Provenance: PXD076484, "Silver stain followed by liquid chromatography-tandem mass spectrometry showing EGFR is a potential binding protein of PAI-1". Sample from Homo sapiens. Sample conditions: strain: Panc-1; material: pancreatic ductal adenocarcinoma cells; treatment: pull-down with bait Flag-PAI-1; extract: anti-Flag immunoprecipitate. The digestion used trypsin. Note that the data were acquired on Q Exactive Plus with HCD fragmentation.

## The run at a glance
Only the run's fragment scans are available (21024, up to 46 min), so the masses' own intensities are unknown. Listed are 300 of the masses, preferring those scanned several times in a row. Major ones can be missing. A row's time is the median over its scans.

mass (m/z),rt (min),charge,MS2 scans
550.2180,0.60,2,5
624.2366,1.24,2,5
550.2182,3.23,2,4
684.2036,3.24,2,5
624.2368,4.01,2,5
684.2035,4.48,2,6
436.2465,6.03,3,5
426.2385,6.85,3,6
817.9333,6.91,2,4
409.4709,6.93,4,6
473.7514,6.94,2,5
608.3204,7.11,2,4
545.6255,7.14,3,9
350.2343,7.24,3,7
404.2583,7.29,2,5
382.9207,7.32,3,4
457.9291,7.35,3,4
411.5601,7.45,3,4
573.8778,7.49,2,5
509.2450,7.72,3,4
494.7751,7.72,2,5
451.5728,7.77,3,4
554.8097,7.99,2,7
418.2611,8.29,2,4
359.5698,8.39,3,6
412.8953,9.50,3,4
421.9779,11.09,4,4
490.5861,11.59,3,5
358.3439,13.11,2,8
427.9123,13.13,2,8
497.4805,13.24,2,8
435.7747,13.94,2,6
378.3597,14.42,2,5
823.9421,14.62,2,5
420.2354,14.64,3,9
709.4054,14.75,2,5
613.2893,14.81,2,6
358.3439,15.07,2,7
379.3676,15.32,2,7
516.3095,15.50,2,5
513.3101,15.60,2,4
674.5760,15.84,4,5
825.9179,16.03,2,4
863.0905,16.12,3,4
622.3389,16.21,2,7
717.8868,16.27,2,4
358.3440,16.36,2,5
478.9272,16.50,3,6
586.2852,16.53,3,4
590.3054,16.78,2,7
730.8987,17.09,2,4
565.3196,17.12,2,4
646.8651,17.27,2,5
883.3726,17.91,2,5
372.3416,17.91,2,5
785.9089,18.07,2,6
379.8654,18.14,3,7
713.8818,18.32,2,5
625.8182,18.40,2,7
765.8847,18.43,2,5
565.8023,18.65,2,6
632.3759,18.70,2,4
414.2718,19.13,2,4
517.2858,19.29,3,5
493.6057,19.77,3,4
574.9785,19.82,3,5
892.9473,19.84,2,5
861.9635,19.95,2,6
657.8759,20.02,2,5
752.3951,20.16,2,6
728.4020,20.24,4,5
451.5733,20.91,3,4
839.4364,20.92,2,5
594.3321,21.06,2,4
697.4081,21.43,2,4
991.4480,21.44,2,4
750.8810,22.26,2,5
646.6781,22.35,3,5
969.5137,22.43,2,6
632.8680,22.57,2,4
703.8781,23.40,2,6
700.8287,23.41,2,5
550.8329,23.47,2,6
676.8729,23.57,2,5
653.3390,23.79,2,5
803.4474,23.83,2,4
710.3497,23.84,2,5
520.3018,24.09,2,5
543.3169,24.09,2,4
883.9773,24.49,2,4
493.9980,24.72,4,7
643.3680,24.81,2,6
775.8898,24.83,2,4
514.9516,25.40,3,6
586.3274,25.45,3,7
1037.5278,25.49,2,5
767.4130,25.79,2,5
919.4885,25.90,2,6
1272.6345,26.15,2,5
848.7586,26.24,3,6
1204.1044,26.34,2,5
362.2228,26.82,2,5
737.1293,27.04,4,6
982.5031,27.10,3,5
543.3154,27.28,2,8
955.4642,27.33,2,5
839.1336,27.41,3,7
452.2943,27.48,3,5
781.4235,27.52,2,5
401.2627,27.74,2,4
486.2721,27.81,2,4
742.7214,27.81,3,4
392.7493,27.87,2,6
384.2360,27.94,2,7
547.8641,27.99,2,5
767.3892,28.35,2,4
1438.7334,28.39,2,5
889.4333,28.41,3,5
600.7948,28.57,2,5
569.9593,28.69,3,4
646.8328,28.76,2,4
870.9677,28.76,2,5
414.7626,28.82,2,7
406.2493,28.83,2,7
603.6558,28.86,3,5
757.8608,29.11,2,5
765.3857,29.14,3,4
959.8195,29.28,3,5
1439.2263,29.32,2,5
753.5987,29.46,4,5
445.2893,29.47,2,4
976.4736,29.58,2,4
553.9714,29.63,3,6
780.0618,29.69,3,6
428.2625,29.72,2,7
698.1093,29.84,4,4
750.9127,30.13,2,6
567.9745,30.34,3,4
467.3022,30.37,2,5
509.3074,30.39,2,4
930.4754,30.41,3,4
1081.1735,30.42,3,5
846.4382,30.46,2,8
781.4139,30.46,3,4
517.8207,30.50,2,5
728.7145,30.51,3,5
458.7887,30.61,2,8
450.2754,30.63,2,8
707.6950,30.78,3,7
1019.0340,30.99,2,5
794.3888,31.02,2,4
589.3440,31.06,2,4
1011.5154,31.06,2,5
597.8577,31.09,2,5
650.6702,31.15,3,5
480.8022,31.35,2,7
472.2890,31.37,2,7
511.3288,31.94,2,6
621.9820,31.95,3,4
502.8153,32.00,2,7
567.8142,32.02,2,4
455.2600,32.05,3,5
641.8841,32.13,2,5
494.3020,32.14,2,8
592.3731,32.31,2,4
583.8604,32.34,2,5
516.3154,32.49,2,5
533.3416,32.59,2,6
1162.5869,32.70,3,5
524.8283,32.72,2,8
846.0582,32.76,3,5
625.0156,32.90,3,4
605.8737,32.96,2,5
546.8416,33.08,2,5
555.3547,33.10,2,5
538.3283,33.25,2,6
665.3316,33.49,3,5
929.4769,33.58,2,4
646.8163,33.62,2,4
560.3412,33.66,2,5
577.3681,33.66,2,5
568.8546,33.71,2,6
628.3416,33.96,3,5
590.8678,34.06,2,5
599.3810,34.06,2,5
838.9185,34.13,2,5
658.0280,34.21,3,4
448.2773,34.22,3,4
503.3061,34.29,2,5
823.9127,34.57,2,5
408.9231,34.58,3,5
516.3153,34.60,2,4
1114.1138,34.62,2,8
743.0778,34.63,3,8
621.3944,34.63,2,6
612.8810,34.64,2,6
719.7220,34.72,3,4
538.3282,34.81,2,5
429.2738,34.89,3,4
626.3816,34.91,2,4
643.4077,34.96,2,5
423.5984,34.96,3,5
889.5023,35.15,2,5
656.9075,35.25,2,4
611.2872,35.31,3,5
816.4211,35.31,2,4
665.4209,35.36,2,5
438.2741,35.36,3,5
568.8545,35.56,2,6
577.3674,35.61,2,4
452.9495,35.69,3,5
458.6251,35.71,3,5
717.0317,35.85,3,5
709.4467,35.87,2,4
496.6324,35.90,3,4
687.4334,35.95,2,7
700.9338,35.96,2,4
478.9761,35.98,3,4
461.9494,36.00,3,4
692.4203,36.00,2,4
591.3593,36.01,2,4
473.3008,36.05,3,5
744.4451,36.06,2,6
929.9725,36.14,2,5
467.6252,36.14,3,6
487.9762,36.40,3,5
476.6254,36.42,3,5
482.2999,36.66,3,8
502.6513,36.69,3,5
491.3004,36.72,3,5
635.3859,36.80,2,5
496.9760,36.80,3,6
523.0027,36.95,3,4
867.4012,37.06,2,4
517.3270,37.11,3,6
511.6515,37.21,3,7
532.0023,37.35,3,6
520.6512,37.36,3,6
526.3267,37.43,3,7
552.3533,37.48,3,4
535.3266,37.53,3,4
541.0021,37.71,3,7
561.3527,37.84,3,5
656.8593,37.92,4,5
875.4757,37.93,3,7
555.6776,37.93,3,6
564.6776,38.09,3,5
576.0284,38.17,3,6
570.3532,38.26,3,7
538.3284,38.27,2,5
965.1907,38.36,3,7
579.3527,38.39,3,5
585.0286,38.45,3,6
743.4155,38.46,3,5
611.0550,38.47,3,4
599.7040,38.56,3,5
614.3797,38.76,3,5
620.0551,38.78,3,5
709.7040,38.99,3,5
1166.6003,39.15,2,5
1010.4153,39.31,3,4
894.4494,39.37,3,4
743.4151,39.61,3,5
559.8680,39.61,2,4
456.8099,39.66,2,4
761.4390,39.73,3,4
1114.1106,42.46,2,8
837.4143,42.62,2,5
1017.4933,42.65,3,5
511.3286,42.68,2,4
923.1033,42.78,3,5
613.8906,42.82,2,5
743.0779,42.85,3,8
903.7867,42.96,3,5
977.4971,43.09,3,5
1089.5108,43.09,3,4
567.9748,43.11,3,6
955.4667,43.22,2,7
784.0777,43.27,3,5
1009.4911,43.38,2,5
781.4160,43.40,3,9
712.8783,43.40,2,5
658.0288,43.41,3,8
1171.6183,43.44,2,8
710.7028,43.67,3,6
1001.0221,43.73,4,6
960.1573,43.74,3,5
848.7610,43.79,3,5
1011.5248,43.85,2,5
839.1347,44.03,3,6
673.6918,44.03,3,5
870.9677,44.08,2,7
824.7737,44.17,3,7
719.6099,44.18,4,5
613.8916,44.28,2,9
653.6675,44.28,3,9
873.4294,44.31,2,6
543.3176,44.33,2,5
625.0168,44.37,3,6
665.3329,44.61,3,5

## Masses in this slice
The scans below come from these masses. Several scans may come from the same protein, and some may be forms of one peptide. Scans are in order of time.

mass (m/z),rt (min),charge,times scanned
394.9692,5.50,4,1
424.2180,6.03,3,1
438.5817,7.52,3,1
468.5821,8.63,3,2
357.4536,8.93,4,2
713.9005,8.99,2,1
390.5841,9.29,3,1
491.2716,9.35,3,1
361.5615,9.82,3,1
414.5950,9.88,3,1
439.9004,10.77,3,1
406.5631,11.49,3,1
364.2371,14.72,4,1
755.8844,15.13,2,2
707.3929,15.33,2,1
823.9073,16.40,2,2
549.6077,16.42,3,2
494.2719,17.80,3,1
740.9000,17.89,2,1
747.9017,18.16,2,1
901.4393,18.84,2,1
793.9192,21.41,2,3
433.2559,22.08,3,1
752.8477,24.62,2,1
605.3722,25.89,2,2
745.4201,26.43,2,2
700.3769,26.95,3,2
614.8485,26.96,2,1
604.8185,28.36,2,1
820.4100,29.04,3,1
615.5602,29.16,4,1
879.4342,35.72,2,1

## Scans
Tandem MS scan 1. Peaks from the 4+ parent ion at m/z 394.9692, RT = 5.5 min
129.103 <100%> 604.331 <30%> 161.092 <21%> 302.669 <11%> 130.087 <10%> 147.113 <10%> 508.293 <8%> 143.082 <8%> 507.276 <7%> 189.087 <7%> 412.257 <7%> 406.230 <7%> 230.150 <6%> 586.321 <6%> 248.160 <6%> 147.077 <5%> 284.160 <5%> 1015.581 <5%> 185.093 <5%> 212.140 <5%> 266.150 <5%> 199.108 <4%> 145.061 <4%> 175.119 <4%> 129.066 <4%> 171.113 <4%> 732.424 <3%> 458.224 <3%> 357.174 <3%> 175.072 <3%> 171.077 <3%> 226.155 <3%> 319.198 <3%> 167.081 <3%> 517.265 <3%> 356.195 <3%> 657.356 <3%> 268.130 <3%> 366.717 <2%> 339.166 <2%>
Matched peaks: 147.113 (y1), 248.160 (y2), 319.198 (y3), 406.230 (y4), 507.276 (y5), 604.331 (y6), 302.669 (y6++), 732.424 (y7), 366.717 (y7++), 1015.581 (y10), 508.293 (y10++), 189.087 (b2), 586.321 (b12++), 129.103 (y1-H2O), 130.087 (y1-NH3), 230.150 (y2-H2O), 171.077 (b2-H2O), 161.092 (a2), 145.061 (internal SG), 147.077 (internal SS-CO), 167.081 (internal PS-H2O), 171.113 (internal PT-CO), 175.072 (internal SS), 185.093 (internal PS), 199.108 (internal PT), 226.155 (internal KP), 266.150 (internal PSV-H2O), 284.160 (internal PSV), 412.257 (internal KPSV), 458.224 (internal PTSAT)
Top candidate: TSSGTKPSVKPTSATK
Conf.: firm
Not ruled out: -
Source protein: Zinc finger protein 638 (ZNF638, Q14966)

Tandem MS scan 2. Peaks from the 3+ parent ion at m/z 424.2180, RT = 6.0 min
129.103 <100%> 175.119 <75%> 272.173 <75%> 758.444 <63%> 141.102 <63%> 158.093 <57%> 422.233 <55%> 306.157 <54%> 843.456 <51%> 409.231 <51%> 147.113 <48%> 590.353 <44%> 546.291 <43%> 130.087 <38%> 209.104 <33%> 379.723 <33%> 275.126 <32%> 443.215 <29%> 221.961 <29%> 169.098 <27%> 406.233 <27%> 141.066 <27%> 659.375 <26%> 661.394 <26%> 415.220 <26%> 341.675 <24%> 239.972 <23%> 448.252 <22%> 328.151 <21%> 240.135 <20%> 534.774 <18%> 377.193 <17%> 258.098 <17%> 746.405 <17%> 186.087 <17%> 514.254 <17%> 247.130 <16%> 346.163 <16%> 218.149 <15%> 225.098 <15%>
Matched peaks: 175.119 (y1), 272.173 (y2), 409.231 (y3), 546.291 (y4), 659.375 (y5), 746.405 (y6), 843.456 (y7), 422.233 (y7++), 186.087 (b2), 534.774 (y9-NH3++), 158.093 (a2)
Top candidate: NAQNPSLHHPR
Conf.: firm
Not ruled out: -
Source protein: E3 ubiquitin-protein ligase UBR5 (UBR5, O95071)
Likely also present: APAHHPAAISTAK/3 at m/z 424.57, with 147.113 (y1), 169.098 (b2), 218.149 (y2), 240.135 (b3), 377.193 (b4), 406.233 (y4), 514.254 (b5), 590.353 (y6), 758.444 (y8)

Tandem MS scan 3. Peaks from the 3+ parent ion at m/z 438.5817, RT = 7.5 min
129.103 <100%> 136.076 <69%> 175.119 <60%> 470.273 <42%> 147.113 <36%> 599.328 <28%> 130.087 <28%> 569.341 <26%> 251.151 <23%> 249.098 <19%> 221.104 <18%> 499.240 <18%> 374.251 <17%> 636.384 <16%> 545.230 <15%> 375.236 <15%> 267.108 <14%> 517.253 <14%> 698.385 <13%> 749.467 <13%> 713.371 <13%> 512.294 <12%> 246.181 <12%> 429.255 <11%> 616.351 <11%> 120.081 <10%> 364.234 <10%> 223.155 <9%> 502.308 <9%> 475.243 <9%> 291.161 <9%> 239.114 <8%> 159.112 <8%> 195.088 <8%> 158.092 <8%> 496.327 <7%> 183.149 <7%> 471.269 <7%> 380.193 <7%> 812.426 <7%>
Matched peaks: 175.119 (y1), 374.251 (y3), 502.308 (y4), 616.351 (y5), 470.273 (b4), 569.341 (b5), 698.385 (b6), 812.426 (b7), 158.092 (y1-NH3), 599.328 (y5-NH3)
Top candidate: ARLEVENQAKR
Conf.: firm
Not ruled out: -
Source protein: Conserved oligomeric Golgi complex subunit 5 (COG5, Q9UP83)

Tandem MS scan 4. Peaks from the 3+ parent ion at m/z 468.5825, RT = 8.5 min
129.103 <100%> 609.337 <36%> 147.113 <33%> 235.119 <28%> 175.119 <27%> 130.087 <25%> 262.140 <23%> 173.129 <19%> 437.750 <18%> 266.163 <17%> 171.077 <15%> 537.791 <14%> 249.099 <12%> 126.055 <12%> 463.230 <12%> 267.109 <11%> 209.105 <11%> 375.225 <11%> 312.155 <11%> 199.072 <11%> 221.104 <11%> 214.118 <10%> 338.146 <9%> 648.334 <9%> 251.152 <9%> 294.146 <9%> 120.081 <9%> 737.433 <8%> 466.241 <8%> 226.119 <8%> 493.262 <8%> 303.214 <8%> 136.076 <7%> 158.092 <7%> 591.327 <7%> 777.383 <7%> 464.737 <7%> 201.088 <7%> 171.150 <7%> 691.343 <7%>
Matched peaks: 147.113 (y1), 262.140 (y2), 375.225 (y3), 609.337 (y5), 737.433 (y6), 437.750 (y7++), 537.791 (y9++), 129.103 (y1-H2O), 130.087 (y1-NH3), 591.327 (y5-H2O), 493.262 (y8-H2O++), 199.072 (b2-H2O), 312.155 (b3-H2O), 338.146 (internal AEH), 463.230 (internal PHID), 466.241 (internal AEHK)
Top candidate: ESIAEHKPHIDK
Conf.: firm
Not ruled out: -
Source protein: Microtubule-actin cross-linking factor 1, isoforms 1/2/3/4/5 (MACF1, Q9UPN3)

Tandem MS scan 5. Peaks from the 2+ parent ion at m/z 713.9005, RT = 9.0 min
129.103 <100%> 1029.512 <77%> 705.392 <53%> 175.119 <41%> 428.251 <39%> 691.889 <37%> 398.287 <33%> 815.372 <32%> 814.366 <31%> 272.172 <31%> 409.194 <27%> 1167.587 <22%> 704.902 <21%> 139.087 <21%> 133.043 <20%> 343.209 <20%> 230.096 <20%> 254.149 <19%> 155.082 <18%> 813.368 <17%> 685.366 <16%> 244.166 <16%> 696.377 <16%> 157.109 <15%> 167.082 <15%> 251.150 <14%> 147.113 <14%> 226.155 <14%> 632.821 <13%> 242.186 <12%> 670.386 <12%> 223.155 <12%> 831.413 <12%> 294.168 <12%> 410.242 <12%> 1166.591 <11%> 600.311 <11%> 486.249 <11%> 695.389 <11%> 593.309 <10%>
Matched peaks: 175.119 (y1), 831.413 (y7), 1029.512 (y9), 593.309 (y10++), 242.186 (b2), 398.287 (b3), 157.109 (y1-H2O), 704.902 (precursor-H2O++), 705.392 (precursor-NH3++)
Top candidate: LKRPTPTFHSSR
Conf.: good
Not ruled out: -
Source protein: Microtubule-actin cross-linking factor 1, isoforms 1/2/3/4/5 (MACF1, Q9UPN3)

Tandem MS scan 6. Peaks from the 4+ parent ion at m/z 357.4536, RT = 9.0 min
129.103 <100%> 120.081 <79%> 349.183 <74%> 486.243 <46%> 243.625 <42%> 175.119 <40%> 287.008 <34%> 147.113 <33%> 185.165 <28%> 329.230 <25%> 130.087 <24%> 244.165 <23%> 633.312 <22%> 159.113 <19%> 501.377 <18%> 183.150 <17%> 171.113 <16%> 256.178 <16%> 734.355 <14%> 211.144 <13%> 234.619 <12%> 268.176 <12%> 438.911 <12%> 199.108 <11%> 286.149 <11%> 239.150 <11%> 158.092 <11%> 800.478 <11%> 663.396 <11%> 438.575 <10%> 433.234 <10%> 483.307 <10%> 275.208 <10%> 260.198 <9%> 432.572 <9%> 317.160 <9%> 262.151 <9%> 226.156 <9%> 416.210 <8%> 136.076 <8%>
Matched peaks: 175.119 (y1), 262.151 (y2), 349.183 (y3), 486.243 (y4), 243.625 (y4++), 633.312 (y5), 317.160 (y5++), 734.355 (y6), 416.210 (y7++), 438.575 (y11+++), 158.092 (y1-NH3), 234.619 (y4-H2O++), 171.113 (internal PT-CO), 199.108 (internal PT), 483.307 (internal KRPT), 120.081 (immonium F), 438.911 (y11+++ 13C)
Top candidate: LKRPTPTFHSSR
Conf.: firm
Not ruled out: -
Source protein: Microtubule-actin cross-linking factor 1, isoforms 1/2/3/4/5 (MACF1, Q9UPN3)

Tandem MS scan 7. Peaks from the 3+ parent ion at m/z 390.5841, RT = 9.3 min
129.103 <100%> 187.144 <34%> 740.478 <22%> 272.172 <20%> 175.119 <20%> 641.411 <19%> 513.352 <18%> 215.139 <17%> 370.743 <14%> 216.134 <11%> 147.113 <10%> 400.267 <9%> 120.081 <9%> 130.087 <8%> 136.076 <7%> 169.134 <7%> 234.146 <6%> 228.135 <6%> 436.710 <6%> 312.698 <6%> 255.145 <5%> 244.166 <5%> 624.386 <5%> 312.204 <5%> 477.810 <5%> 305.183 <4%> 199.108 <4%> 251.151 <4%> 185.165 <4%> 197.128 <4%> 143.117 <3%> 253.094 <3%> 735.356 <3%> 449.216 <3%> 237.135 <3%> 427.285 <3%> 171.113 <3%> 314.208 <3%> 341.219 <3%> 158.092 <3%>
Matched peaks: 175.119 (y1), 272.172 (y2), 400.267 (y3), 513.352 (y4), 641.411 (y5), 740.478 (y6), 370.743 (y6++), 427.285 (y7++), 477.810 (y8++), 216.134 (b2), 158.092 (y1-NH3), 255.145 (y2-NH3), 624.386 (y5-NH3), 312.698 (y5-NH3++), 199.108 (b2-NH3), 314.208 (internal TIV), 341.219 (internal IVQ)
Top candidate: SKTIVQLKPR
Conf.: firm
Not ruled out: -
Source protein: Microtubule-actin cross-linking factor 1, isoforms 1/2/3/4/5 (MACF1, Q9UPN3)

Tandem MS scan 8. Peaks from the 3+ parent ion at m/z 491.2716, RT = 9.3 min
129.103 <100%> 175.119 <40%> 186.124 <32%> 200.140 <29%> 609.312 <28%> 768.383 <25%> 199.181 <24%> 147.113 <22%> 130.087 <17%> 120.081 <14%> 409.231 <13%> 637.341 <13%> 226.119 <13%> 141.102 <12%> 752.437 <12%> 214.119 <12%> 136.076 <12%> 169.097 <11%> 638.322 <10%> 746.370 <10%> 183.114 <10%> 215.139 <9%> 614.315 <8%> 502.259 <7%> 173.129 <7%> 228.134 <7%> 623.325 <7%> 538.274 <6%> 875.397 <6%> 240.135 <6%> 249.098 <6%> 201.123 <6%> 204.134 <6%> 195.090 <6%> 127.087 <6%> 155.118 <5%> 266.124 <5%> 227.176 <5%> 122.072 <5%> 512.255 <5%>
Matched peaks: 175.119 (y1), 512.255 (y4), 609.312 (y5), 746.370 (y6), 502.259 (y8++), 623.325 (y10++), 227.176 (b2), 614.315 (y10-H2O++), 199.181 (a2)
Top candidate: LIELKEHPAHER
Conf.: firm
Not ruled out: -
Source protein: Coatomer subunit beta (COPB1, P53618)

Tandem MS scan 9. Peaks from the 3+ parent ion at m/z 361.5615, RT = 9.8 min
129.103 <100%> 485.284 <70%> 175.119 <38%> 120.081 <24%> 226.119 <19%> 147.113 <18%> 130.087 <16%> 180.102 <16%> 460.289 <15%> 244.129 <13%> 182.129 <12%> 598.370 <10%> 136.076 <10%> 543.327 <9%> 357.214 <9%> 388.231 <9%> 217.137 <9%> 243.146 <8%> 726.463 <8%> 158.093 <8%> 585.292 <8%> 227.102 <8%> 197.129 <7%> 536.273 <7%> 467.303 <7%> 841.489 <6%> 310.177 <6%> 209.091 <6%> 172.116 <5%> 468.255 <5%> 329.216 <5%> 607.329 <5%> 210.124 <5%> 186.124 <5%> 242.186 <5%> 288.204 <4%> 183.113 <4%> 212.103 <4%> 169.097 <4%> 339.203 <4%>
Matched peaks: 175.119 (y1), 388.231 (y3), 485.284 (y4), 243.146 (y4++), 598.370 (y5), 726.463 (y6), 841.489 (y7), 242.186 (b2), 357.214 (b3), 158.093 (y1-NH3), 468.255 (y4-NH3), 339.203 (b3-H2O), 467.303 (b4-H2O), 329.216 (a3)
Top candidate: LKDKIPNVR
Conf.: firm
Not ruled out: -
Source protein: Condensin complex subunit 3 (NCAPG, Q9BPX3)

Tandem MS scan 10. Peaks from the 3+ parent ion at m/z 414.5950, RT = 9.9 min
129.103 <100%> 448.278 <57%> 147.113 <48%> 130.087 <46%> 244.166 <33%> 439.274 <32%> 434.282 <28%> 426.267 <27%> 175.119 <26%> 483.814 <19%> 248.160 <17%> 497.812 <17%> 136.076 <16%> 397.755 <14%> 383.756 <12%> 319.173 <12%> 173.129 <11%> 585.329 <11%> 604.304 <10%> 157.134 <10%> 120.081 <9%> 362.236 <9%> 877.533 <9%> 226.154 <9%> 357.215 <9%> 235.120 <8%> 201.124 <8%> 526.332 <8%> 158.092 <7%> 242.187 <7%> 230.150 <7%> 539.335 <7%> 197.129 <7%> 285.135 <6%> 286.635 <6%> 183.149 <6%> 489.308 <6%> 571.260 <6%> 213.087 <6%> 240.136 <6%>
Matched peaks: 147.113 (y1), 248.160 (y2), 448.278 (y4), 362.236 (b6++), 397.755 (b7++), 497.812 (b9++), 129.103 (y1-H2O), 130.087 (y1-NH3), 230.150 (y2-H2O), 877.533 (b8-H2O), 439.274 (b8-H2O++), 539.335 (b10-H2O++)
Top candidate: RRPILSATVTK
Conf.: good
Not ruled out: -
Source protein: Abnormal spindle-like microcephaly-associated protein (ASPM, Q8IZT6)

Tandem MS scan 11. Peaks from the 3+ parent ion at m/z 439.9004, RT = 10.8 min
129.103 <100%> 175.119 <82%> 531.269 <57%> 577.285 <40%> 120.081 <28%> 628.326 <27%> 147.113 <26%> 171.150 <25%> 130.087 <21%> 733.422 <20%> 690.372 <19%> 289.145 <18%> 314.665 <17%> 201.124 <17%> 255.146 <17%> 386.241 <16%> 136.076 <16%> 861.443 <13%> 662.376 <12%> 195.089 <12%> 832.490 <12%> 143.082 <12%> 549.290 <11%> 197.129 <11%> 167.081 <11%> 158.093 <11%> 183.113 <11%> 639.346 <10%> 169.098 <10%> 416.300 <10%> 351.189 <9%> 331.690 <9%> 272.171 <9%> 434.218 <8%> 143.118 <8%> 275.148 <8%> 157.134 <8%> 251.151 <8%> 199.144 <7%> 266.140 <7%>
Matched peaks: 175.119 (y1), 434.218 (y3), 531.269 (y4), 266.140 (y4++), 628.326 (y5), 314.665 (y5++), 195.089 (b2), 351.189 (b3), 577.285 (b5), 289.145 (b5++), 690.372 (b6), 158.093 (y1-NH3), 549.290 (a5), 662.376 (a6)
Top candidate: GHRPELPPVC(cam)R
Conf.: firm
Not ruled out: -
Source protein: Receptor-interacting serine/threonine-protein kinase 4 (RIPK4, P57078)

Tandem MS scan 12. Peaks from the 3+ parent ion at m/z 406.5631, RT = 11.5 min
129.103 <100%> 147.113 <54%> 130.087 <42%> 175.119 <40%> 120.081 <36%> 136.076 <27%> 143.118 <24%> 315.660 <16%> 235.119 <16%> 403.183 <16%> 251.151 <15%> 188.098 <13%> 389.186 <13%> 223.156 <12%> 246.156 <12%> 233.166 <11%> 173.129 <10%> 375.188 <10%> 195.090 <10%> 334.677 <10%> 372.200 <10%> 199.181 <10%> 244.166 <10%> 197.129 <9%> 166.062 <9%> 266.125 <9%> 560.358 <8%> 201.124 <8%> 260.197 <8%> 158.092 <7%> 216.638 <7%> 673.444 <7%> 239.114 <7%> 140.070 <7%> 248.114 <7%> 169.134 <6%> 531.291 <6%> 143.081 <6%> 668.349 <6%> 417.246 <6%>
Matched peaks: 147.113 (y1), 260.197 (y2), 195.090 (b2), 266.125 (b3), 403.183 (b4), 315.660 (b6++), 372.200 (b7++), 129.103 (y1-H2O), 130.087 (y1-NH3), 248.114 (b3-H2O), 375.188 (a4)
Top candidate: HGAHINLQSLK
Conf.: firm
Not ruled out: -
Source protein: Receptor-interacting serine/threonine-protein kinase 4 (RIPK4, P57078)

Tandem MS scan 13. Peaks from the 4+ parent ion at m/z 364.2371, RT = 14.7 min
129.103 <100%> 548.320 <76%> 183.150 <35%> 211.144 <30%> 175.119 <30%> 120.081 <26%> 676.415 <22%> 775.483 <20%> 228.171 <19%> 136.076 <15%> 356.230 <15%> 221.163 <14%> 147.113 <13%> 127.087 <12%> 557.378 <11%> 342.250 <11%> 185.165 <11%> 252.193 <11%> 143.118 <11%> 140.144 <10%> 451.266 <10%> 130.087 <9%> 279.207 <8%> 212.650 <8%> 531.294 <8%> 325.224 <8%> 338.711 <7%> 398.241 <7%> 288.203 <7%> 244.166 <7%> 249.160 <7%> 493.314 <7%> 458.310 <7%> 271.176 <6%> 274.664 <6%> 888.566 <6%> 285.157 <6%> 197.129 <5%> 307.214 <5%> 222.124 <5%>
Matched peaks: 175.119 (y1), 288.203 (y2), 451.266 (y3), 548.320 (y4), 274.664 (y4++), 676.415 (y5), 338.711 (y5++), 775.483 (y6), 888.566 (y7), 493.314 (y8++), 228.171 (b2), 356.230 (b3), 271.176 (y2-NH3), 531.294 (y4-NH3), 211.144 (b2-NH3), 325.224 (internal VKP), 136.076 (immonium Y)
Top candidate: VKQLPLVKPYLR
Conf.: firm
Not ruled out: -
Source protein: Clathrin heavy chain 1 (CLTC, Q00610)

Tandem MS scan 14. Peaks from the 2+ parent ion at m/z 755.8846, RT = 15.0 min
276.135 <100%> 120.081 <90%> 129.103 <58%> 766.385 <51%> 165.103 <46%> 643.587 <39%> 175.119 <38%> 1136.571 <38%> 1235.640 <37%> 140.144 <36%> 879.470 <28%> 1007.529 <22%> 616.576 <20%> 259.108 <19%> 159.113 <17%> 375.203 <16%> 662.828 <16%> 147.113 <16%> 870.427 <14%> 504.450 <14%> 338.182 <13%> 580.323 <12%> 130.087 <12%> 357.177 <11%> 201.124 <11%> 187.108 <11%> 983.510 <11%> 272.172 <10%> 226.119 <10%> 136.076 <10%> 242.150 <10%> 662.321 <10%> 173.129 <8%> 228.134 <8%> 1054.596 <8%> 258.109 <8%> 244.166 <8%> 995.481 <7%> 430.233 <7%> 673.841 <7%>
Matched peaks: 175.119 (y1), 338.182 (y2), 580.323 (y4), 766.385 (y6), 879.470 (y7), 1007.529 (y8), 1136.571 (y9), 1235.640 (y10), 276.135 (b2), 375.203 (b3), 673.841 (y11-NH3++), 259.108 (b2-NH3), 228.134 (internal QV), 242.150 (internal QI), 258.109 (internal EQ), 357.177 (internal QVE), 120.081 (immonium F), 136.076 (immonium Y)
Top candidate: FQVEQIGENKYR
Conf.: firm
Not ruled out: -
Source protein: Microtubule-actin cross-linking factor 1, isoforms 1/2/3/4/5 (MACF1, Q9UPN3)

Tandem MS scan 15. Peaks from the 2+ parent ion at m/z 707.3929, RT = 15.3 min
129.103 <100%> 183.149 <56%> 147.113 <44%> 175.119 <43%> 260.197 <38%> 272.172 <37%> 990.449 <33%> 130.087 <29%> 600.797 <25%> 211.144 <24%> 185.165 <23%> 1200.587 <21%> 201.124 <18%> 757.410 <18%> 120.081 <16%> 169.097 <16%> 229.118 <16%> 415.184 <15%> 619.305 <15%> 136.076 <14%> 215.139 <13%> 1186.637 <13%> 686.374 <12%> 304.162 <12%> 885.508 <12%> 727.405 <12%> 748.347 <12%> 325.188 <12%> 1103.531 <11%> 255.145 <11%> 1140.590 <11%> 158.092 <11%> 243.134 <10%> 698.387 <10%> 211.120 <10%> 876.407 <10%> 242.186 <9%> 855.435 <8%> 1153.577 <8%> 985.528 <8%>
Matched peaks: 147.113 (y1), 260.197 (y2), 686.374 (y6), 757.410 (y7), 885.508 (y8), 229.118 (b2), 415.184 (b4), 727.405 (b7), 1153.577 (b11), 129.103 (y1-H2O), 130.087 (y1-NH3), 242.186 (y2-H2O), 201.124 (a2)
Top candidate: VEGEIKAPDVDIK at M+1
Conf.: good
Not ruled out: -
Source protein: Neuroblast differentiation-associated protein AHNAK (AHNAK, Q09666)

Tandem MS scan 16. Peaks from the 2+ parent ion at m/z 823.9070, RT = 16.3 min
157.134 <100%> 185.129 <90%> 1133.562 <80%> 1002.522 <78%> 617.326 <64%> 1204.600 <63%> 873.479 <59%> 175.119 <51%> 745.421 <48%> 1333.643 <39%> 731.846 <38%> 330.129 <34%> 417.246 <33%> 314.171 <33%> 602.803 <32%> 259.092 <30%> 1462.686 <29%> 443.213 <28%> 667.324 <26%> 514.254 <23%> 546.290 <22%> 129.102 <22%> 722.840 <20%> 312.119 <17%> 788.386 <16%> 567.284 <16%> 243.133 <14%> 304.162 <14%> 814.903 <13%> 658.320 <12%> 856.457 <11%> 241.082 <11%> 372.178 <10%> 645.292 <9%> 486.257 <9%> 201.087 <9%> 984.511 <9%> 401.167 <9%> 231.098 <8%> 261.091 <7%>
Matched peaks: 175.119 (y1), 304.162 (y2), 417.246 (y3), 546.290 (y4), 617.326 (y5), 745.421 (y6), 873.479 (y7), 1002.522 (y8), 1133.562 (y9), 567.284 (y9++), 1204.600 (y10), 602.803 (y10++), 1333.643 (y11), 667.324 (y11++), 1462.686 (y12), 731.846 (y12++), 788.386 (y13++), 185.129 (b2), 314.171 (b3), 443.213 (b4), 514.254 (b5), 645.292 (b6), 856.457 (y7-NH3), 984.511 (y8-H2O), 658.320 (y11-H2O++), 722.840 (y12-H2O++), 157.134 (a2), 486.257 (a5), 814.903 (precursor-H2O++), 201.087 (internal EA), 231.098 (internal EE-CO), 241.082 (internal EE-H2O), 243.133 (internal LE), 259.092 (internal EE), 261.091 (internal ME), 312.119 (internal EEA-H2O), 330.129 (internal EEA), 372.178 (internal LEE)
Top candidate: ALEEAMEQKAELER
Conf.: firm
Not ruled out: -
Source protein: Myosin-9 (MYH9, P35579)

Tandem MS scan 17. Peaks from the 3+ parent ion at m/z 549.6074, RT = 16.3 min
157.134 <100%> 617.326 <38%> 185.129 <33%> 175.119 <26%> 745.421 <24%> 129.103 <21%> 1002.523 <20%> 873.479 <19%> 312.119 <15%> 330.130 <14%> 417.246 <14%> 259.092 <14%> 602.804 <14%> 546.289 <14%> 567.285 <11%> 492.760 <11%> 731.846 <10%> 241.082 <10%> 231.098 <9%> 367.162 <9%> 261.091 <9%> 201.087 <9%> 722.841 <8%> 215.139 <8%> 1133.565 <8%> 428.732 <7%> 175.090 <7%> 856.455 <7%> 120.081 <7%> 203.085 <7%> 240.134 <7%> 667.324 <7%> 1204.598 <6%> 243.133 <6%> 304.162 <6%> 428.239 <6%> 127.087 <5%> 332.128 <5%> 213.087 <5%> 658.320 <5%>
Same neutral mass as scan 16, in a different charge state and at about the same time. The peaks in common include scan 16's y7, y8, y9, y9++, y10, y10++, y11++ and y12++.
Matched peaks: 175.119 (y1), 304.162 (y2), 417.246 (y3), 546.289 (y4), 617.326 (y5), 745.421 (y6), 873.479 (y7), 1002.523 (y8), 1133.565 (y9), 567.285 (y9++), 1204.598 (y10), 602.804 (y10++), 667.324 (y11++), 731.846 (y12++), 185.129 (b2), 856.455 (y7-NH3), 428.239 (y7-H2O++), 428.732 (y7-NH3++), 492.760 (y8-H2O++), 658.320 (y11-H2O++), 722.841 (y12-H2O++), 157.134 (a2), 175.090 (internal AM-CO), 201.087 (internal EA), 203.085 (internal AM), 215.139 (internal LE-CO), 231.098 (internal EE-CO), 241.082 (internal EE-H2O), 243.133 (internal LE), 259.092 (internal EE), 261.091 (internal ME), 312.119 (internal EEA-H2O), 330.130 (internal EEA), 332.128 (internal EAM)
Top candidate: ALEEAMEQKAELER
Conf.: firm
Not ruled out: -
Source protein: Myosin-9 (MYH9, P35579)

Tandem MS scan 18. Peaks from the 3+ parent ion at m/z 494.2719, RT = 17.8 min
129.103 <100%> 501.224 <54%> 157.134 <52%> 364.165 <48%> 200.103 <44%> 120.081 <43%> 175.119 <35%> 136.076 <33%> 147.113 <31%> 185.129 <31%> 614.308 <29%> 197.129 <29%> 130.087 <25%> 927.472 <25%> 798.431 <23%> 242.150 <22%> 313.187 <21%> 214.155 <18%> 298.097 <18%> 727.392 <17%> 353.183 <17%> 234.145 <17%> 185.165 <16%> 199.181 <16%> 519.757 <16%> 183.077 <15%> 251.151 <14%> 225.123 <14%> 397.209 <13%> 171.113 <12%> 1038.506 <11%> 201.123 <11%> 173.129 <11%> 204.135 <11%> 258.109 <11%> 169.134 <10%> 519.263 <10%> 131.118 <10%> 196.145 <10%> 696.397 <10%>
Matched peaks: 147.113 (y1), 204.135 (y2), 364.165 (y3), 501.224 (y4), 614.308 (y5), 727.392 (y6), 798.431 (y7), 927.472 (y8), 185.129 (b2), 313.187 (b3), 129.103 (y1-H2O), 130.087 (y1-NH3), 1038.506 (y9-NH3), 519.263 (y9-H2O++), 519.757 (y9-NH3++), 157.134 (a2), 200.103 (internal AQ), 214.155 (internal QL-CO), 242.150 (internal QL), 251.151 (internal LH), 258.109 (internal QE), 298.097 (internal HC(cam))
Top candidate: IAQLQEALLHC(cam)GK
Conf.: firm
Not ruled out: -
Source protein: Microtubule-actin cross-linking factor 1, isoforms 1/2/3/4/5 (MACF1, Q9UPN3)

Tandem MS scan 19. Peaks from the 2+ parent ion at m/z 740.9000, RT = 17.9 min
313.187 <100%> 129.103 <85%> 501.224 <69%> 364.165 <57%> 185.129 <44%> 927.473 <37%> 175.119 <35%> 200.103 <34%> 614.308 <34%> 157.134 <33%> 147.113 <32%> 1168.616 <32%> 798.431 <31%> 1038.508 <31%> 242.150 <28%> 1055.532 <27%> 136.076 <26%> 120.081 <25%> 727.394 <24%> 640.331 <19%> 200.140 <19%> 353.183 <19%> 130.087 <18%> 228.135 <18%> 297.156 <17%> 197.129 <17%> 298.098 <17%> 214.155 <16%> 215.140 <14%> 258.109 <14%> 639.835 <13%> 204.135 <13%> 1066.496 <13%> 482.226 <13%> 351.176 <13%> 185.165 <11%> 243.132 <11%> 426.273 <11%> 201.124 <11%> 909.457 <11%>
The same neutral mass as scan 18, at another charge and at about the same time. Recurring here: scan 18's y1, y2, y3, y4, y5, y6, y7 and y8.
Matched peaks: 147.113 (y1), 204.135 (y2), 364.165 (y3), 501.224 (y4), 614.308 (y5), 727.394 (y6), 798.431 (y7), 927.473 (y8), 1055.532 (y9), 1168.616 (y10), 185.129 (b2), 313.187 (b3), 426.273 (b4), 129.103 (y1-H2O), 130.087 (y1-NH3), 909.457 (y8-H2O), 1038.508 (y9-NH3), 639.835 (y11-H2O++), 640.331 (y11-NH3++), 157.134 (a2), 200.103 (internal AQ), 214.155 (internal QL-CO), 242.150 (internal QL), 258.109 (internal QE), 298.098 (internal HC(cam))
Top candidate: IAQLQEALLHC(cam)GK
Conf.: firm
Not ruled out: -
Source protein: Microtubule-actin cross-linking factor 1, isoforms 1/2/3/4/5 (MACF1, Q9UPN3)

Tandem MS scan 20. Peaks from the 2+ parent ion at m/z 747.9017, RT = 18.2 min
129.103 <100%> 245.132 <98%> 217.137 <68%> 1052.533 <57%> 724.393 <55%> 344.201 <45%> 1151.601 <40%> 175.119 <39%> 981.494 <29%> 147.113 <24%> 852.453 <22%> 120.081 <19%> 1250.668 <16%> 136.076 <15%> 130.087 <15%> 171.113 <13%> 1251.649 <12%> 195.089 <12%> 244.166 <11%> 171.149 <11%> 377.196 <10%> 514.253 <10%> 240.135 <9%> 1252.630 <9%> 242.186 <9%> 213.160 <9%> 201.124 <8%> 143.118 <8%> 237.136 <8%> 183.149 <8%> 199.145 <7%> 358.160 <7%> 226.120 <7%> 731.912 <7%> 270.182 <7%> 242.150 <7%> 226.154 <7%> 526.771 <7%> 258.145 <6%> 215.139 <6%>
Matched peaks: 175.119 (y1), 377.196 (y3), 514.253 (y4), 724.393 (y6), 852.453 (y7), 981.494 (y8), 1052.533 (y9), 526.771 (y9++), 1151.601 (y10), 1250.668 (y11), 245.132 (b2), 344.201 (b3), 217.137 (a2), 143.118 (internal VA-CO), 171.113 (internal VA), 171.149 (internal VV-CO), 199.145 (internal VV), 213.160 (internal LV), 226.120 (internal QP), 270.182 (internal VVA)
Top candidate: MLVVAEQPLHAMR
Conf.: firm
Not ruled out: -
Source protein: E3 ubiquitin-protein ligase UBR5 (UBR5, O95071)

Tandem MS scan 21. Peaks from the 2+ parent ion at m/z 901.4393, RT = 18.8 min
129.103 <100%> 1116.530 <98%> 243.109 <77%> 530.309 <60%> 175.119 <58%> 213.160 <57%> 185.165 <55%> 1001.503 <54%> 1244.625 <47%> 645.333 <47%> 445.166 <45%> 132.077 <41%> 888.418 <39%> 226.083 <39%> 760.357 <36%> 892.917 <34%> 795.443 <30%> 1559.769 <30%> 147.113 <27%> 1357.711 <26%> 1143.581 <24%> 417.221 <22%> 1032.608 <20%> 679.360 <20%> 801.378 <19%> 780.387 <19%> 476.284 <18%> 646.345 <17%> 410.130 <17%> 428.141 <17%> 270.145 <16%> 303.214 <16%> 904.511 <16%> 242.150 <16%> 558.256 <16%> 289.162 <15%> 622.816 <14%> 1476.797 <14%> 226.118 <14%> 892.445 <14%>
Matched peaks: 175.119 (y1), 289.162 (y2), 417.221 (y3), 530.309 (y4), 645.333 (y5), 760.357 (y6), 888.418 (y7), 1001.503 (y8), 1116.530 (y9), 1244.625 (y10), 622.816 (y10++), 1357.711 (y11), 679.360 (y11++), 1559.769 (y13), 780.387 (y13++), 243.109 (b2), 445.166 (b4), 558.256 (b5), 801.378 (b7), 226.083 (b2-NH3), 428.141 (b4-NH3), 892.917 (precursor-NH3++), 242.150 (internal LQ)
Top candidate: NQSDLKDLQDDIQNR
Conf.: firm
Not ruled out: -
Source protein: Microtubule-actin cross-linking factor 1, isoforms 1/2/3/4/5 (MACF1, Q9UPN3)

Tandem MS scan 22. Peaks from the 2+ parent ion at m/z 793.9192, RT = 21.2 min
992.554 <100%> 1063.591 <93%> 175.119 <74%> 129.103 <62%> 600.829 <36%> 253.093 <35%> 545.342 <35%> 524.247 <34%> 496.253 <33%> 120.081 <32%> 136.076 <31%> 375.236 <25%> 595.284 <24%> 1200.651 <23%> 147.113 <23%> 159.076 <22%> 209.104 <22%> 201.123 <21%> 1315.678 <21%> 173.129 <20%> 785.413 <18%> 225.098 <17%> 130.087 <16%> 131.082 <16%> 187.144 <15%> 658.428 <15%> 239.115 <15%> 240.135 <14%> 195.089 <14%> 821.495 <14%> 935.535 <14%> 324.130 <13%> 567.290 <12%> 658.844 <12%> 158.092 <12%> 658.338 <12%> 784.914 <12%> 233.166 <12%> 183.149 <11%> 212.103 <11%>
Matched peaks: 175.119 (y1), 375.236 (y3), 545.342 (y5), 658.428 (y6), 821.495 (y7), 935.535 (y8), 992.554 (y9), 1063.591 (y10), 1200.651 (y11), 600.829 (y11++), 1315.678 (y12), 658.338 (y12++), 159.076 (b2), 524.247 (b5), 595.284 (b6), 158.092 (y1-NH3), 131.082 (a2), 496.253 (a5), 567.290 (a6), 784.914 (precursor-H2O++), 785.413 (precursor-NH3++), 173.129 (internal IS-CO), 201.123 (internal IS), 209.104 (internal HA), 225.098 (internal DH-CO), 253.093 (internal DH), 324.130 (internal DHA), 136.076 (immonium Y), 658.844 (y12++ 13C)
Top candidate: SAIDHAGNYIGISLR
Conf.: firm
Not ruled out: -
Source protein: DnaJ homolog subfamily C member 13 (DNAJC13, O75165)

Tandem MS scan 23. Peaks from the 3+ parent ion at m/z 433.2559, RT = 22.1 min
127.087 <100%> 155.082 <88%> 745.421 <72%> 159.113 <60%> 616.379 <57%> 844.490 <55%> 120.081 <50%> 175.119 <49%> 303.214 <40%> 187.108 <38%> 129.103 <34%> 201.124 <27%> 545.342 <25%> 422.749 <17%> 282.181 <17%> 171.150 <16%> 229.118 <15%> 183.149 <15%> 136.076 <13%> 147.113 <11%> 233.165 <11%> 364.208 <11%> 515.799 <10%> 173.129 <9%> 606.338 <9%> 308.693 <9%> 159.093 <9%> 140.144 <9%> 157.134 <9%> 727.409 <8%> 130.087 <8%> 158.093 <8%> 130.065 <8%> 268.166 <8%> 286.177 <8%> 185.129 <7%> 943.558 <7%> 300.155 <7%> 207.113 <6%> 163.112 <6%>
Matched peaks: 175.119 (y1), 303.214 (y2), 545.342 (y4), 616.379 (y5), 308.693 (y5++), 745.421 (y6), 844.490 (y7), 422.749 (y7++), 943.558 (y8), 515.799 (y9++), 155.082 (b2), 268.166 (b3), 158.093 (y1-NH3), 727.409 (y6-H2O), 364.208 (y6-H2O++), 127.087 (a2), 157.134 (internal AI-CO), 159.113 (internal SV-CO), 173.129 (internal LS-CO), 185.129 (internal AI), 187.108 (internal SV), 201.124 (internal LS), 229.118 (internal VE), 286.177 (internal SVV), 300.155 (internal VEA)
Top candidate: GPLSVVEAIEKR
Conf.: firm
Not ruled out: -
Source protein: Microtubule-actin cross-linking factor 1, isoforms 1/2/3/4/5 (MACF1, Q9UPN3)

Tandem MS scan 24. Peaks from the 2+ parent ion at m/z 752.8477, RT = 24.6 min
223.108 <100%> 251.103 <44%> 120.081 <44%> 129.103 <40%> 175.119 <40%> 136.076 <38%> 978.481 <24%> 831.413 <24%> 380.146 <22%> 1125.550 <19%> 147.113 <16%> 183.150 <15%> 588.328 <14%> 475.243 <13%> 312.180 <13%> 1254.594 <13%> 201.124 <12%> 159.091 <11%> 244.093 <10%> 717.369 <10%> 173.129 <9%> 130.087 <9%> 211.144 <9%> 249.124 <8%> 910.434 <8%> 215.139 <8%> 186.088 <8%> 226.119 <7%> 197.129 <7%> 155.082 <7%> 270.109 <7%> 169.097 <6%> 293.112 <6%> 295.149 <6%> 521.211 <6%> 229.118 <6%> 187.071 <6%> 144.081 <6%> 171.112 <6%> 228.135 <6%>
Matched peaks: 175.119 (y1), 312.180 (y2), 475.243 (y3), 588.328 (y4), 717.369 (y5), 831.413 (y6), 978.481 (y7), 1125.550 (y8), 1254.594 (y9), 251.103 (b2), 380.146 (b3), 295.149 (y2-NH3), 223.108 (a2), 244.093 (internal NE), 293.112 (internal YE), 120.081 (immonium F), 136.076 (immonium Y)
Top candidate: SYEFFNELYHR
Conf.: firm
Not ruled out: -
Source protein: DnaJ homolog subfamily C member 13 (DNAJC13, O75165)

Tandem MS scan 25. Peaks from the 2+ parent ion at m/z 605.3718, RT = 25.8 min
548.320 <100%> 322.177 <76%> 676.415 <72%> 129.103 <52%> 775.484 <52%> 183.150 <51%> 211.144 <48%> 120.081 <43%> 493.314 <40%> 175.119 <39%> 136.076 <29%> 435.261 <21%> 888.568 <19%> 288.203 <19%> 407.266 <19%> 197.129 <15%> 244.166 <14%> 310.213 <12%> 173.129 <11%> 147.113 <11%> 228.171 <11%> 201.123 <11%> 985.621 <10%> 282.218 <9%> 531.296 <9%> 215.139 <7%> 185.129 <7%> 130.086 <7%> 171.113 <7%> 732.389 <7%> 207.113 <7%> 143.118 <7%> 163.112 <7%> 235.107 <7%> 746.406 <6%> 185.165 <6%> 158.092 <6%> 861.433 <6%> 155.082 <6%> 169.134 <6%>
Relative to scan 13, the neutral mass is about 244.19 Da lighter. Shared peaks include scan 13's y1, y2, y4, y5, y6, y7 and y8++.
Matched peaks: 175.119 (y1), 288.203 (y2), 548.320 (y4), 676.415 (y5), 775.484 (y6), 888.568 (y7), 985.621 (y8), 493.314 (y8++), 322.177 (b3), 435.261 (b4), 158.092 (y1-NH3), 531.296 (y4-NH3), 207.113 (b2-H2O), 197.129 (a2), 407.266 (a4), 183.150 (internal LP-CO), 211.144 (internal LP), 228.171 (internal VK), 310.213 (internal PLV), 136.076 (immonium Y)
Top candidate: (pyro)-QLPLVKPYLR
Conf.: firm
Not ruled out: -
Source protein: Clathrin heavy chain 1 (CLTC, Q00610) (or a close relative)

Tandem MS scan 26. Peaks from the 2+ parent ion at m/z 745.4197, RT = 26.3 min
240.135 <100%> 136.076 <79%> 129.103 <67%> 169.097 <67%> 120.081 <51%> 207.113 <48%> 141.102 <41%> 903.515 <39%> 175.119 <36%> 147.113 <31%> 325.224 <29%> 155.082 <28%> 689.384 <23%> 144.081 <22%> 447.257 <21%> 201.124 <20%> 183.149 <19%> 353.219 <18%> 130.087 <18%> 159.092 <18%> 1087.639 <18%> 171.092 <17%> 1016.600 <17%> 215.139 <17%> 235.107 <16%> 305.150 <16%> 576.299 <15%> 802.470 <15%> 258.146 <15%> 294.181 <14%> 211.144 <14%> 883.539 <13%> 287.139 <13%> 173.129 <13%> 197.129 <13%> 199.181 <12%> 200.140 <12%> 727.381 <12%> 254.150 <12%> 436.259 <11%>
Matched peaks: 147.113 (y1), 447.257 (y4), 576.299 (y5), 689.384 (y6), 802.470 (y7), 903.515 (y8), 1016.600 (y9), 1087.639 (y10), 235.107 (b2), 129.103 (y1-H2O), 130.087 (y1-NH3), 258.146 (y2-NH3), 207.113 (a2), 240.135 (internal PAA), 353.219 (internal PAAI), 136.076 (immonium Y)
Top candidate: AYPAAITILETAQK
Conf.: firm
Not ruled out: -
Source protein: E3 ubiquitin-protein ligase UBR5 (UBR5, O95071)

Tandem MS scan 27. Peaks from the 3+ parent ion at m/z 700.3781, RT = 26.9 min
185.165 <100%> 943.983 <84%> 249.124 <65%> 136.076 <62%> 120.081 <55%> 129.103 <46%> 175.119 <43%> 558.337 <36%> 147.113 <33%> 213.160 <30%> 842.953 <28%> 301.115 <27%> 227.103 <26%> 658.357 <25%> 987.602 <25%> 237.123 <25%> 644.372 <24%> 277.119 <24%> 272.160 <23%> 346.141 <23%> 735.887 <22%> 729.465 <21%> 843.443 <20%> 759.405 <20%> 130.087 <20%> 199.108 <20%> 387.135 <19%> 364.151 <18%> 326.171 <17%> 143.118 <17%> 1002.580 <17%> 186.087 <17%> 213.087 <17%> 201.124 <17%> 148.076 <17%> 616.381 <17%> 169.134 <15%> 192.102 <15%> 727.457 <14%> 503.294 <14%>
Matched peaks: 175.119 (y1), 558.337 (y5), 735.887 (y13++), 842.953 (y15++), 943.983 (y17++), 213.160 (b2), 185.165 (a2), 272.160 (internal TIG)
Top candidate: LVSDTIGQRVDEIDAAIQR
Conf.: good
Not ruled out: -
Source protein: Microtubule-actin cross-linking factor 1, isoforms 1/2/3/4/5 (MACF1, Q9UPN3)

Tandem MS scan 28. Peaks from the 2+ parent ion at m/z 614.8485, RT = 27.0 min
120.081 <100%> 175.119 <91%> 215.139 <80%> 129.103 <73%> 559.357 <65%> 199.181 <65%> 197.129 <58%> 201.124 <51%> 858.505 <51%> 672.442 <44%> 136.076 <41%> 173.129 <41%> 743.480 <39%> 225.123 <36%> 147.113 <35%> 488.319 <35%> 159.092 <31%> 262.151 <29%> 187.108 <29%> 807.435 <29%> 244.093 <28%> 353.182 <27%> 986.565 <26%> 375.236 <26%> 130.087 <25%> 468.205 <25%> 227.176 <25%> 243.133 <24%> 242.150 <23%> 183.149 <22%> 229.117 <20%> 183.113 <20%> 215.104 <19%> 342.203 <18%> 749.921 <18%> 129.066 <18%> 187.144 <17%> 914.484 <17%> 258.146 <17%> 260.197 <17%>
Matched peaks: 175.119 (y1), 262.151 (y2), 375.236 (y3), 488.319 (y4), 559.357 (y5), 672.442 (y6), 743.480 (y7), 858.505 (y8), 986.565 (y9), 243.133 (b2), 225.123 (b2-H2O), 353.182 (b3-H2O), 468.205 (b4-H2O), 215.139 (a2), 173.129 (internal IS-CO), 183.113 (internal IS-H2O), 199.181 (internal LI-CO), 201.124 (internal IS), 227.176 (internal LI), 242.150 (internal LQ), 244.093 (internal QD)
Top candidate: ELQDALALISR
Conf.: firm
Not ruled out: -
Source protein: Microtubule-actin cross-linking factor 1, isoforms 1/2/3/4/5 (MACF1, Q9UPN3)

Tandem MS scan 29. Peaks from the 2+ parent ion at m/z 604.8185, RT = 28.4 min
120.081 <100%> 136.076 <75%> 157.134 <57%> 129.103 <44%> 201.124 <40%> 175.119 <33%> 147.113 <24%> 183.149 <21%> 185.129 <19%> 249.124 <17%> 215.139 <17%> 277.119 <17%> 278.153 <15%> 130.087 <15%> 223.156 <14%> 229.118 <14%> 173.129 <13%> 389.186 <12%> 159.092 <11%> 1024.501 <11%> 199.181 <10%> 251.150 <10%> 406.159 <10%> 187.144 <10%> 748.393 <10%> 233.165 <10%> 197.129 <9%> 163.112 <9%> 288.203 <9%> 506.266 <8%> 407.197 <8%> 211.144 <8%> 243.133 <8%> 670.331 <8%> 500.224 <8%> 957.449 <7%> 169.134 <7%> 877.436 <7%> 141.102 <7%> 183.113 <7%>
Matched peaks: 147.113 (y1), 278.153 (y2), 407.197 (y3), 506.266 (y4), 748.393 (y6), 877.436 (y7), 1024.501 (y8), 185.129 (b2), 129.103 (y1-H2O), 130.087 (y1-NH3), 389.186 (y3-H2O), 157.134 (a2), 406.159 (internal FEE), 120.081 (immonium F)
Top candidate: AIFEELVEMK
Conf.: firm
Not ruled out: -
Source protein: Abnormal spindle-like microcephaly-associated protein (ASPM, Q8IZT6)

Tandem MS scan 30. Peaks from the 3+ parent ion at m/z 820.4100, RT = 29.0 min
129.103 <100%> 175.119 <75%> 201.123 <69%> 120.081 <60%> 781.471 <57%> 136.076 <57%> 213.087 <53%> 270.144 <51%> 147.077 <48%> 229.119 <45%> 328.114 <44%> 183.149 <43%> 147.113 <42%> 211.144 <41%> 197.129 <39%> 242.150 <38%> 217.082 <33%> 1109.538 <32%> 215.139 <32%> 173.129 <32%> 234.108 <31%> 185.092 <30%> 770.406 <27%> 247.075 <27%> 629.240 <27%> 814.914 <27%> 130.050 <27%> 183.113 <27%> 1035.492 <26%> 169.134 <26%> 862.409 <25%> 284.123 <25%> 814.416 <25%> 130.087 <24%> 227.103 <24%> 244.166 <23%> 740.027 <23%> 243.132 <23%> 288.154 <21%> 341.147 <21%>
Matched peaks: 147.113 (y1), 1035.492 (y8), 1109.538 (y19++), 740.027 (y19+++), 242.150 (b3), 129.103 (y1-H2O), 130.087 (y1-NH3), 814.416 (precursor-H2O+++), 120.081 (immonium F)
Top candidate: GALPDDTEALQSLIDTHKEFMK
Conf.: tentative
Not ruled out: -
Source protein: Microtubule-actin cross-linking factor 1, isoforms 1/2/3/4/5 (MACF1, Q9UPN3), if the peptide is right

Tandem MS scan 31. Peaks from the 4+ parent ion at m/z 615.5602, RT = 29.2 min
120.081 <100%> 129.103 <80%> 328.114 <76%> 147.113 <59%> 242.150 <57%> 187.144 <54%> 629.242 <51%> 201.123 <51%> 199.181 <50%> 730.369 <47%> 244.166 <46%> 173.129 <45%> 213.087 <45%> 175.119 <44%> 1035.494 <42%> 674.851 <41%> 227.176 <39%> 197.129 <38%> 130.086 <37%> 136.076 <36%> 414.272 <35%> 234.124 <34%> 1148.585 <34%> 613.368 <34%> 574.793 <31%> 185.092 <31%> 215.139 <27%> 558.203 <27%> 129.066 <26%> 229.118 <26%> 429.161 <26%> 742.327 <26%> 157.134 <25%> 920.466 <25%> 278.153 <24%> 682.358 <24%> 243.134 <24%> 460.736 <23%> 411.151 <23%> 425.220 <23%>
Matched peaks: 147.113 (y1), 278.153 (y2), 425.220 (y3), 682.358 (y5), 920.466 (y7), 460.736 (y7++), 1035.494 (y8), 1148.585 (y9), 574.793 (y9++), 674.851 (y11++), 129.066 (b2), 242.150 (b3), 129.103 (y1-H2O), 130.086 (y1-NH3), 730.369 (y12-NH3++), 328.114 (internal PDD), 429.161 (internal PDDT), 558.203 (internal PDDTE), 629.242 (internal PDDTEA), 120.081 (immonium F)
Top candidate: GALPDDTEALQSLIDTHKEFMK
Conf.: good
Not ruled out: -
Source protein: Microtubule-actin cross-linking factor 1, isoforms 1/2/3/4/5 (MACF1, Q9UPN3)

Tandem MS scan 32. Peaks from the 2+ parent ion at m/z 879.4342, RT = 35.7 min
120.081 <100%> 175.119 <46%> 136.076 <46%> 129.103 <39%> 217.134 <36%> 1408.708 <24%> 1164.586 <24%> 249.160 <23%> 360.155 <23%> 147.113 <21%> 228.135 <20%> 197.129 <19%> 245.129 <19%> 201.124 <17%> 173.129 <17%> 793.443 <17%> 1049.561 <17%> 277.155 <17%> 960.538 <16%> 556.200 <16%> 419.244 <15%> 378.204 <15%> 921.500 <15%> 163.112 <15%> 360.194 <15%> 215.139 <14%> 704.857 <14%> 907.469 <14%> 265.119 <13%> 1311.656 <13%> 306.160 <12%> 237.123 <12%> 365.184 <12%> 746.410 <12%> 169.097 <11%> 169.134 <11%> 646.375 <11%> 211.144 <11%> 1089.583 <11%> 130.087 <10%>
Matched peaks: 147.113 (y1), 365.184 (y3), 907.469 (y8), 277.155 (b2), 378.204 (b3), 129.103 (y1-H2O), 130.087 (y1-NH3), 360.194 (b3-H2O), 249.160 (a2), 136.076 (immonium Y)
Top candidate: LYTVC(cam)DVAMNIIMSK
Conf.: fair
Not ruled out: -

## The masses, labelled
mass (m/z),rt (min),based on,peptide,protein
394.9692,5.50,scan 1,TSSGTKPSVKPTSATK,ZNF638
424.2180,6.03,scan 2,NAQNPSLHHPR,UBR5
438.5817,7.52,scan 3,ARLEVENQAKR,COG5
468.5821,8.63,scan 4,ESIAEHKPHIDK,MACF1
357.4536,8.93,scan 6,LKRPTPTFHSSR,MACF1
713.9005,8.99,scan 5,LKRPTPTFHSSR,MACF1
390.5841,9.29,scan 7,SKTIVQLKPR,MACF1
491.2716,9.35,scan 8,LIELKEHPAHER,COPB1
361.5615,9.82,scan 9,LKDKIPNVR,NCAPG
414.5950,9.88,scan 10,RRPILSATVTK,ASPM
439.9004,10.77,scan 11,GHRPELPPVC(cam)R,RIPK4
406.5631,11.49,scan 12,HGAHINLQSLK,RIPK4
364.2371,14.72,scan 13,VKQLPLVKPYLR,CLTC
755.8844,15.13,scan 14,FQVEQIGENKYR,MACF1
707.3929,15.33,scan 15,VEGEIKAPDVDIK at M+1,AHNAK
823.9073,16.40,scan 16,ALEEAMEQKAELER,MYH9
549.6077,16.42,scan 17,ALEEAMEQKAELER,MYH9
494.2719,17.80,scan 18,IAQLQEALLHC(cam)GK,MACF1
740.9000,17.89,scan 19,IAQLQEALLHC(cam)GK,MACF1
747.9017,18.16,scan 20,MLVVAEQPLHAMR,UBR5
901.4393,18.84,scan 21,NQSDLKDLQDDIQNR,MACF1
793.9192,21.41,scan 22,SAIDHAGNYIGISLR,DNAJC13
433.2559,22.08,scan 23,GPLSVVEAIEKR,MACF1
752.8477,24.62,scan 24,SYEFFNELYHR,DNAJC13
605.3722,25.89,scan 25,(pyro)-QLPLVKPYLR,CLTC (or a close relative)
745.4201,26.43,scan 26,AYPAAITILETAQK,UBR5
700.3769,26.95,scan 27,LVSDTIGQRVDEIDAAIQR,MACF1
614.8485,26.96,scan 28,ELQDALALISR,MACF1
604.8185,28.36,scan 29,AIFEELVEMK,ASPM
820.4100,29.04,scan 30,GALPDDTEALQSLIDTHKEFMK (uncertain),"MACF1, if the peptide is right"
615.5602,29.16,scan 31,GALPDDTEALQSLIDTHKEFMK,MACF1
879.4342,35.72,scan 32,LYTVC(cam)DVAMNIIMSK (uncertain),-

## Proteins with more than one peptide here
- Scans 2, 20 and 26: 3 peptides of E3 ubiquitin-protein ligase UBR5 (UBR5, O95071). These scans cover residues 403-413, 1125-1138 and 2643-2655 of its 2799 residues.
- Scans 4, 5, 6, 7, 14, 18, 19, 21, 23, 27, 28 and 31: 10 peptides of Microtubule-actin cross-linking factor 1, isoforms 1/2/3/4/5 (MACF1, Q9UPN3). These scans cover residues 852-861, 1619-1629, 1635-1646, 3655-3669, 5336-5348, 5654-5672, 5828-5839, 6796-6817, 7139-7150 and 7269-7280 of its 7388 residues. Scan 30 may belong here too.
- Scans 10 and 29: 2 peptides of Abnormal spindle-like microcephaly-associated protein (ASPM, Q8IZT6). These scans cover residues 449-458 and 489-499 of its 3477 residues.
- Scans 11 and 12: 2 peptides of Receptor-interacting serine/threonine-protein kinase 4 (RIPK4, P57078). These scans cover residues 239-249 and 805-815 of its 832 residues.
- Scans 13 and 25: 2 peptides of Clathrin heavy chain 1 (CLTC, Q00610). These scans cover residues 1442-1453 of its 1675 residues. 1 of the peptides could also come from a close relative.
- Scans 22 and 24: 2 peptides of DnaJ homolog subfamily C member 13 (DNAJC13, O75165). These scans cover residues 193-207 and 850-860 of its 2243 residues.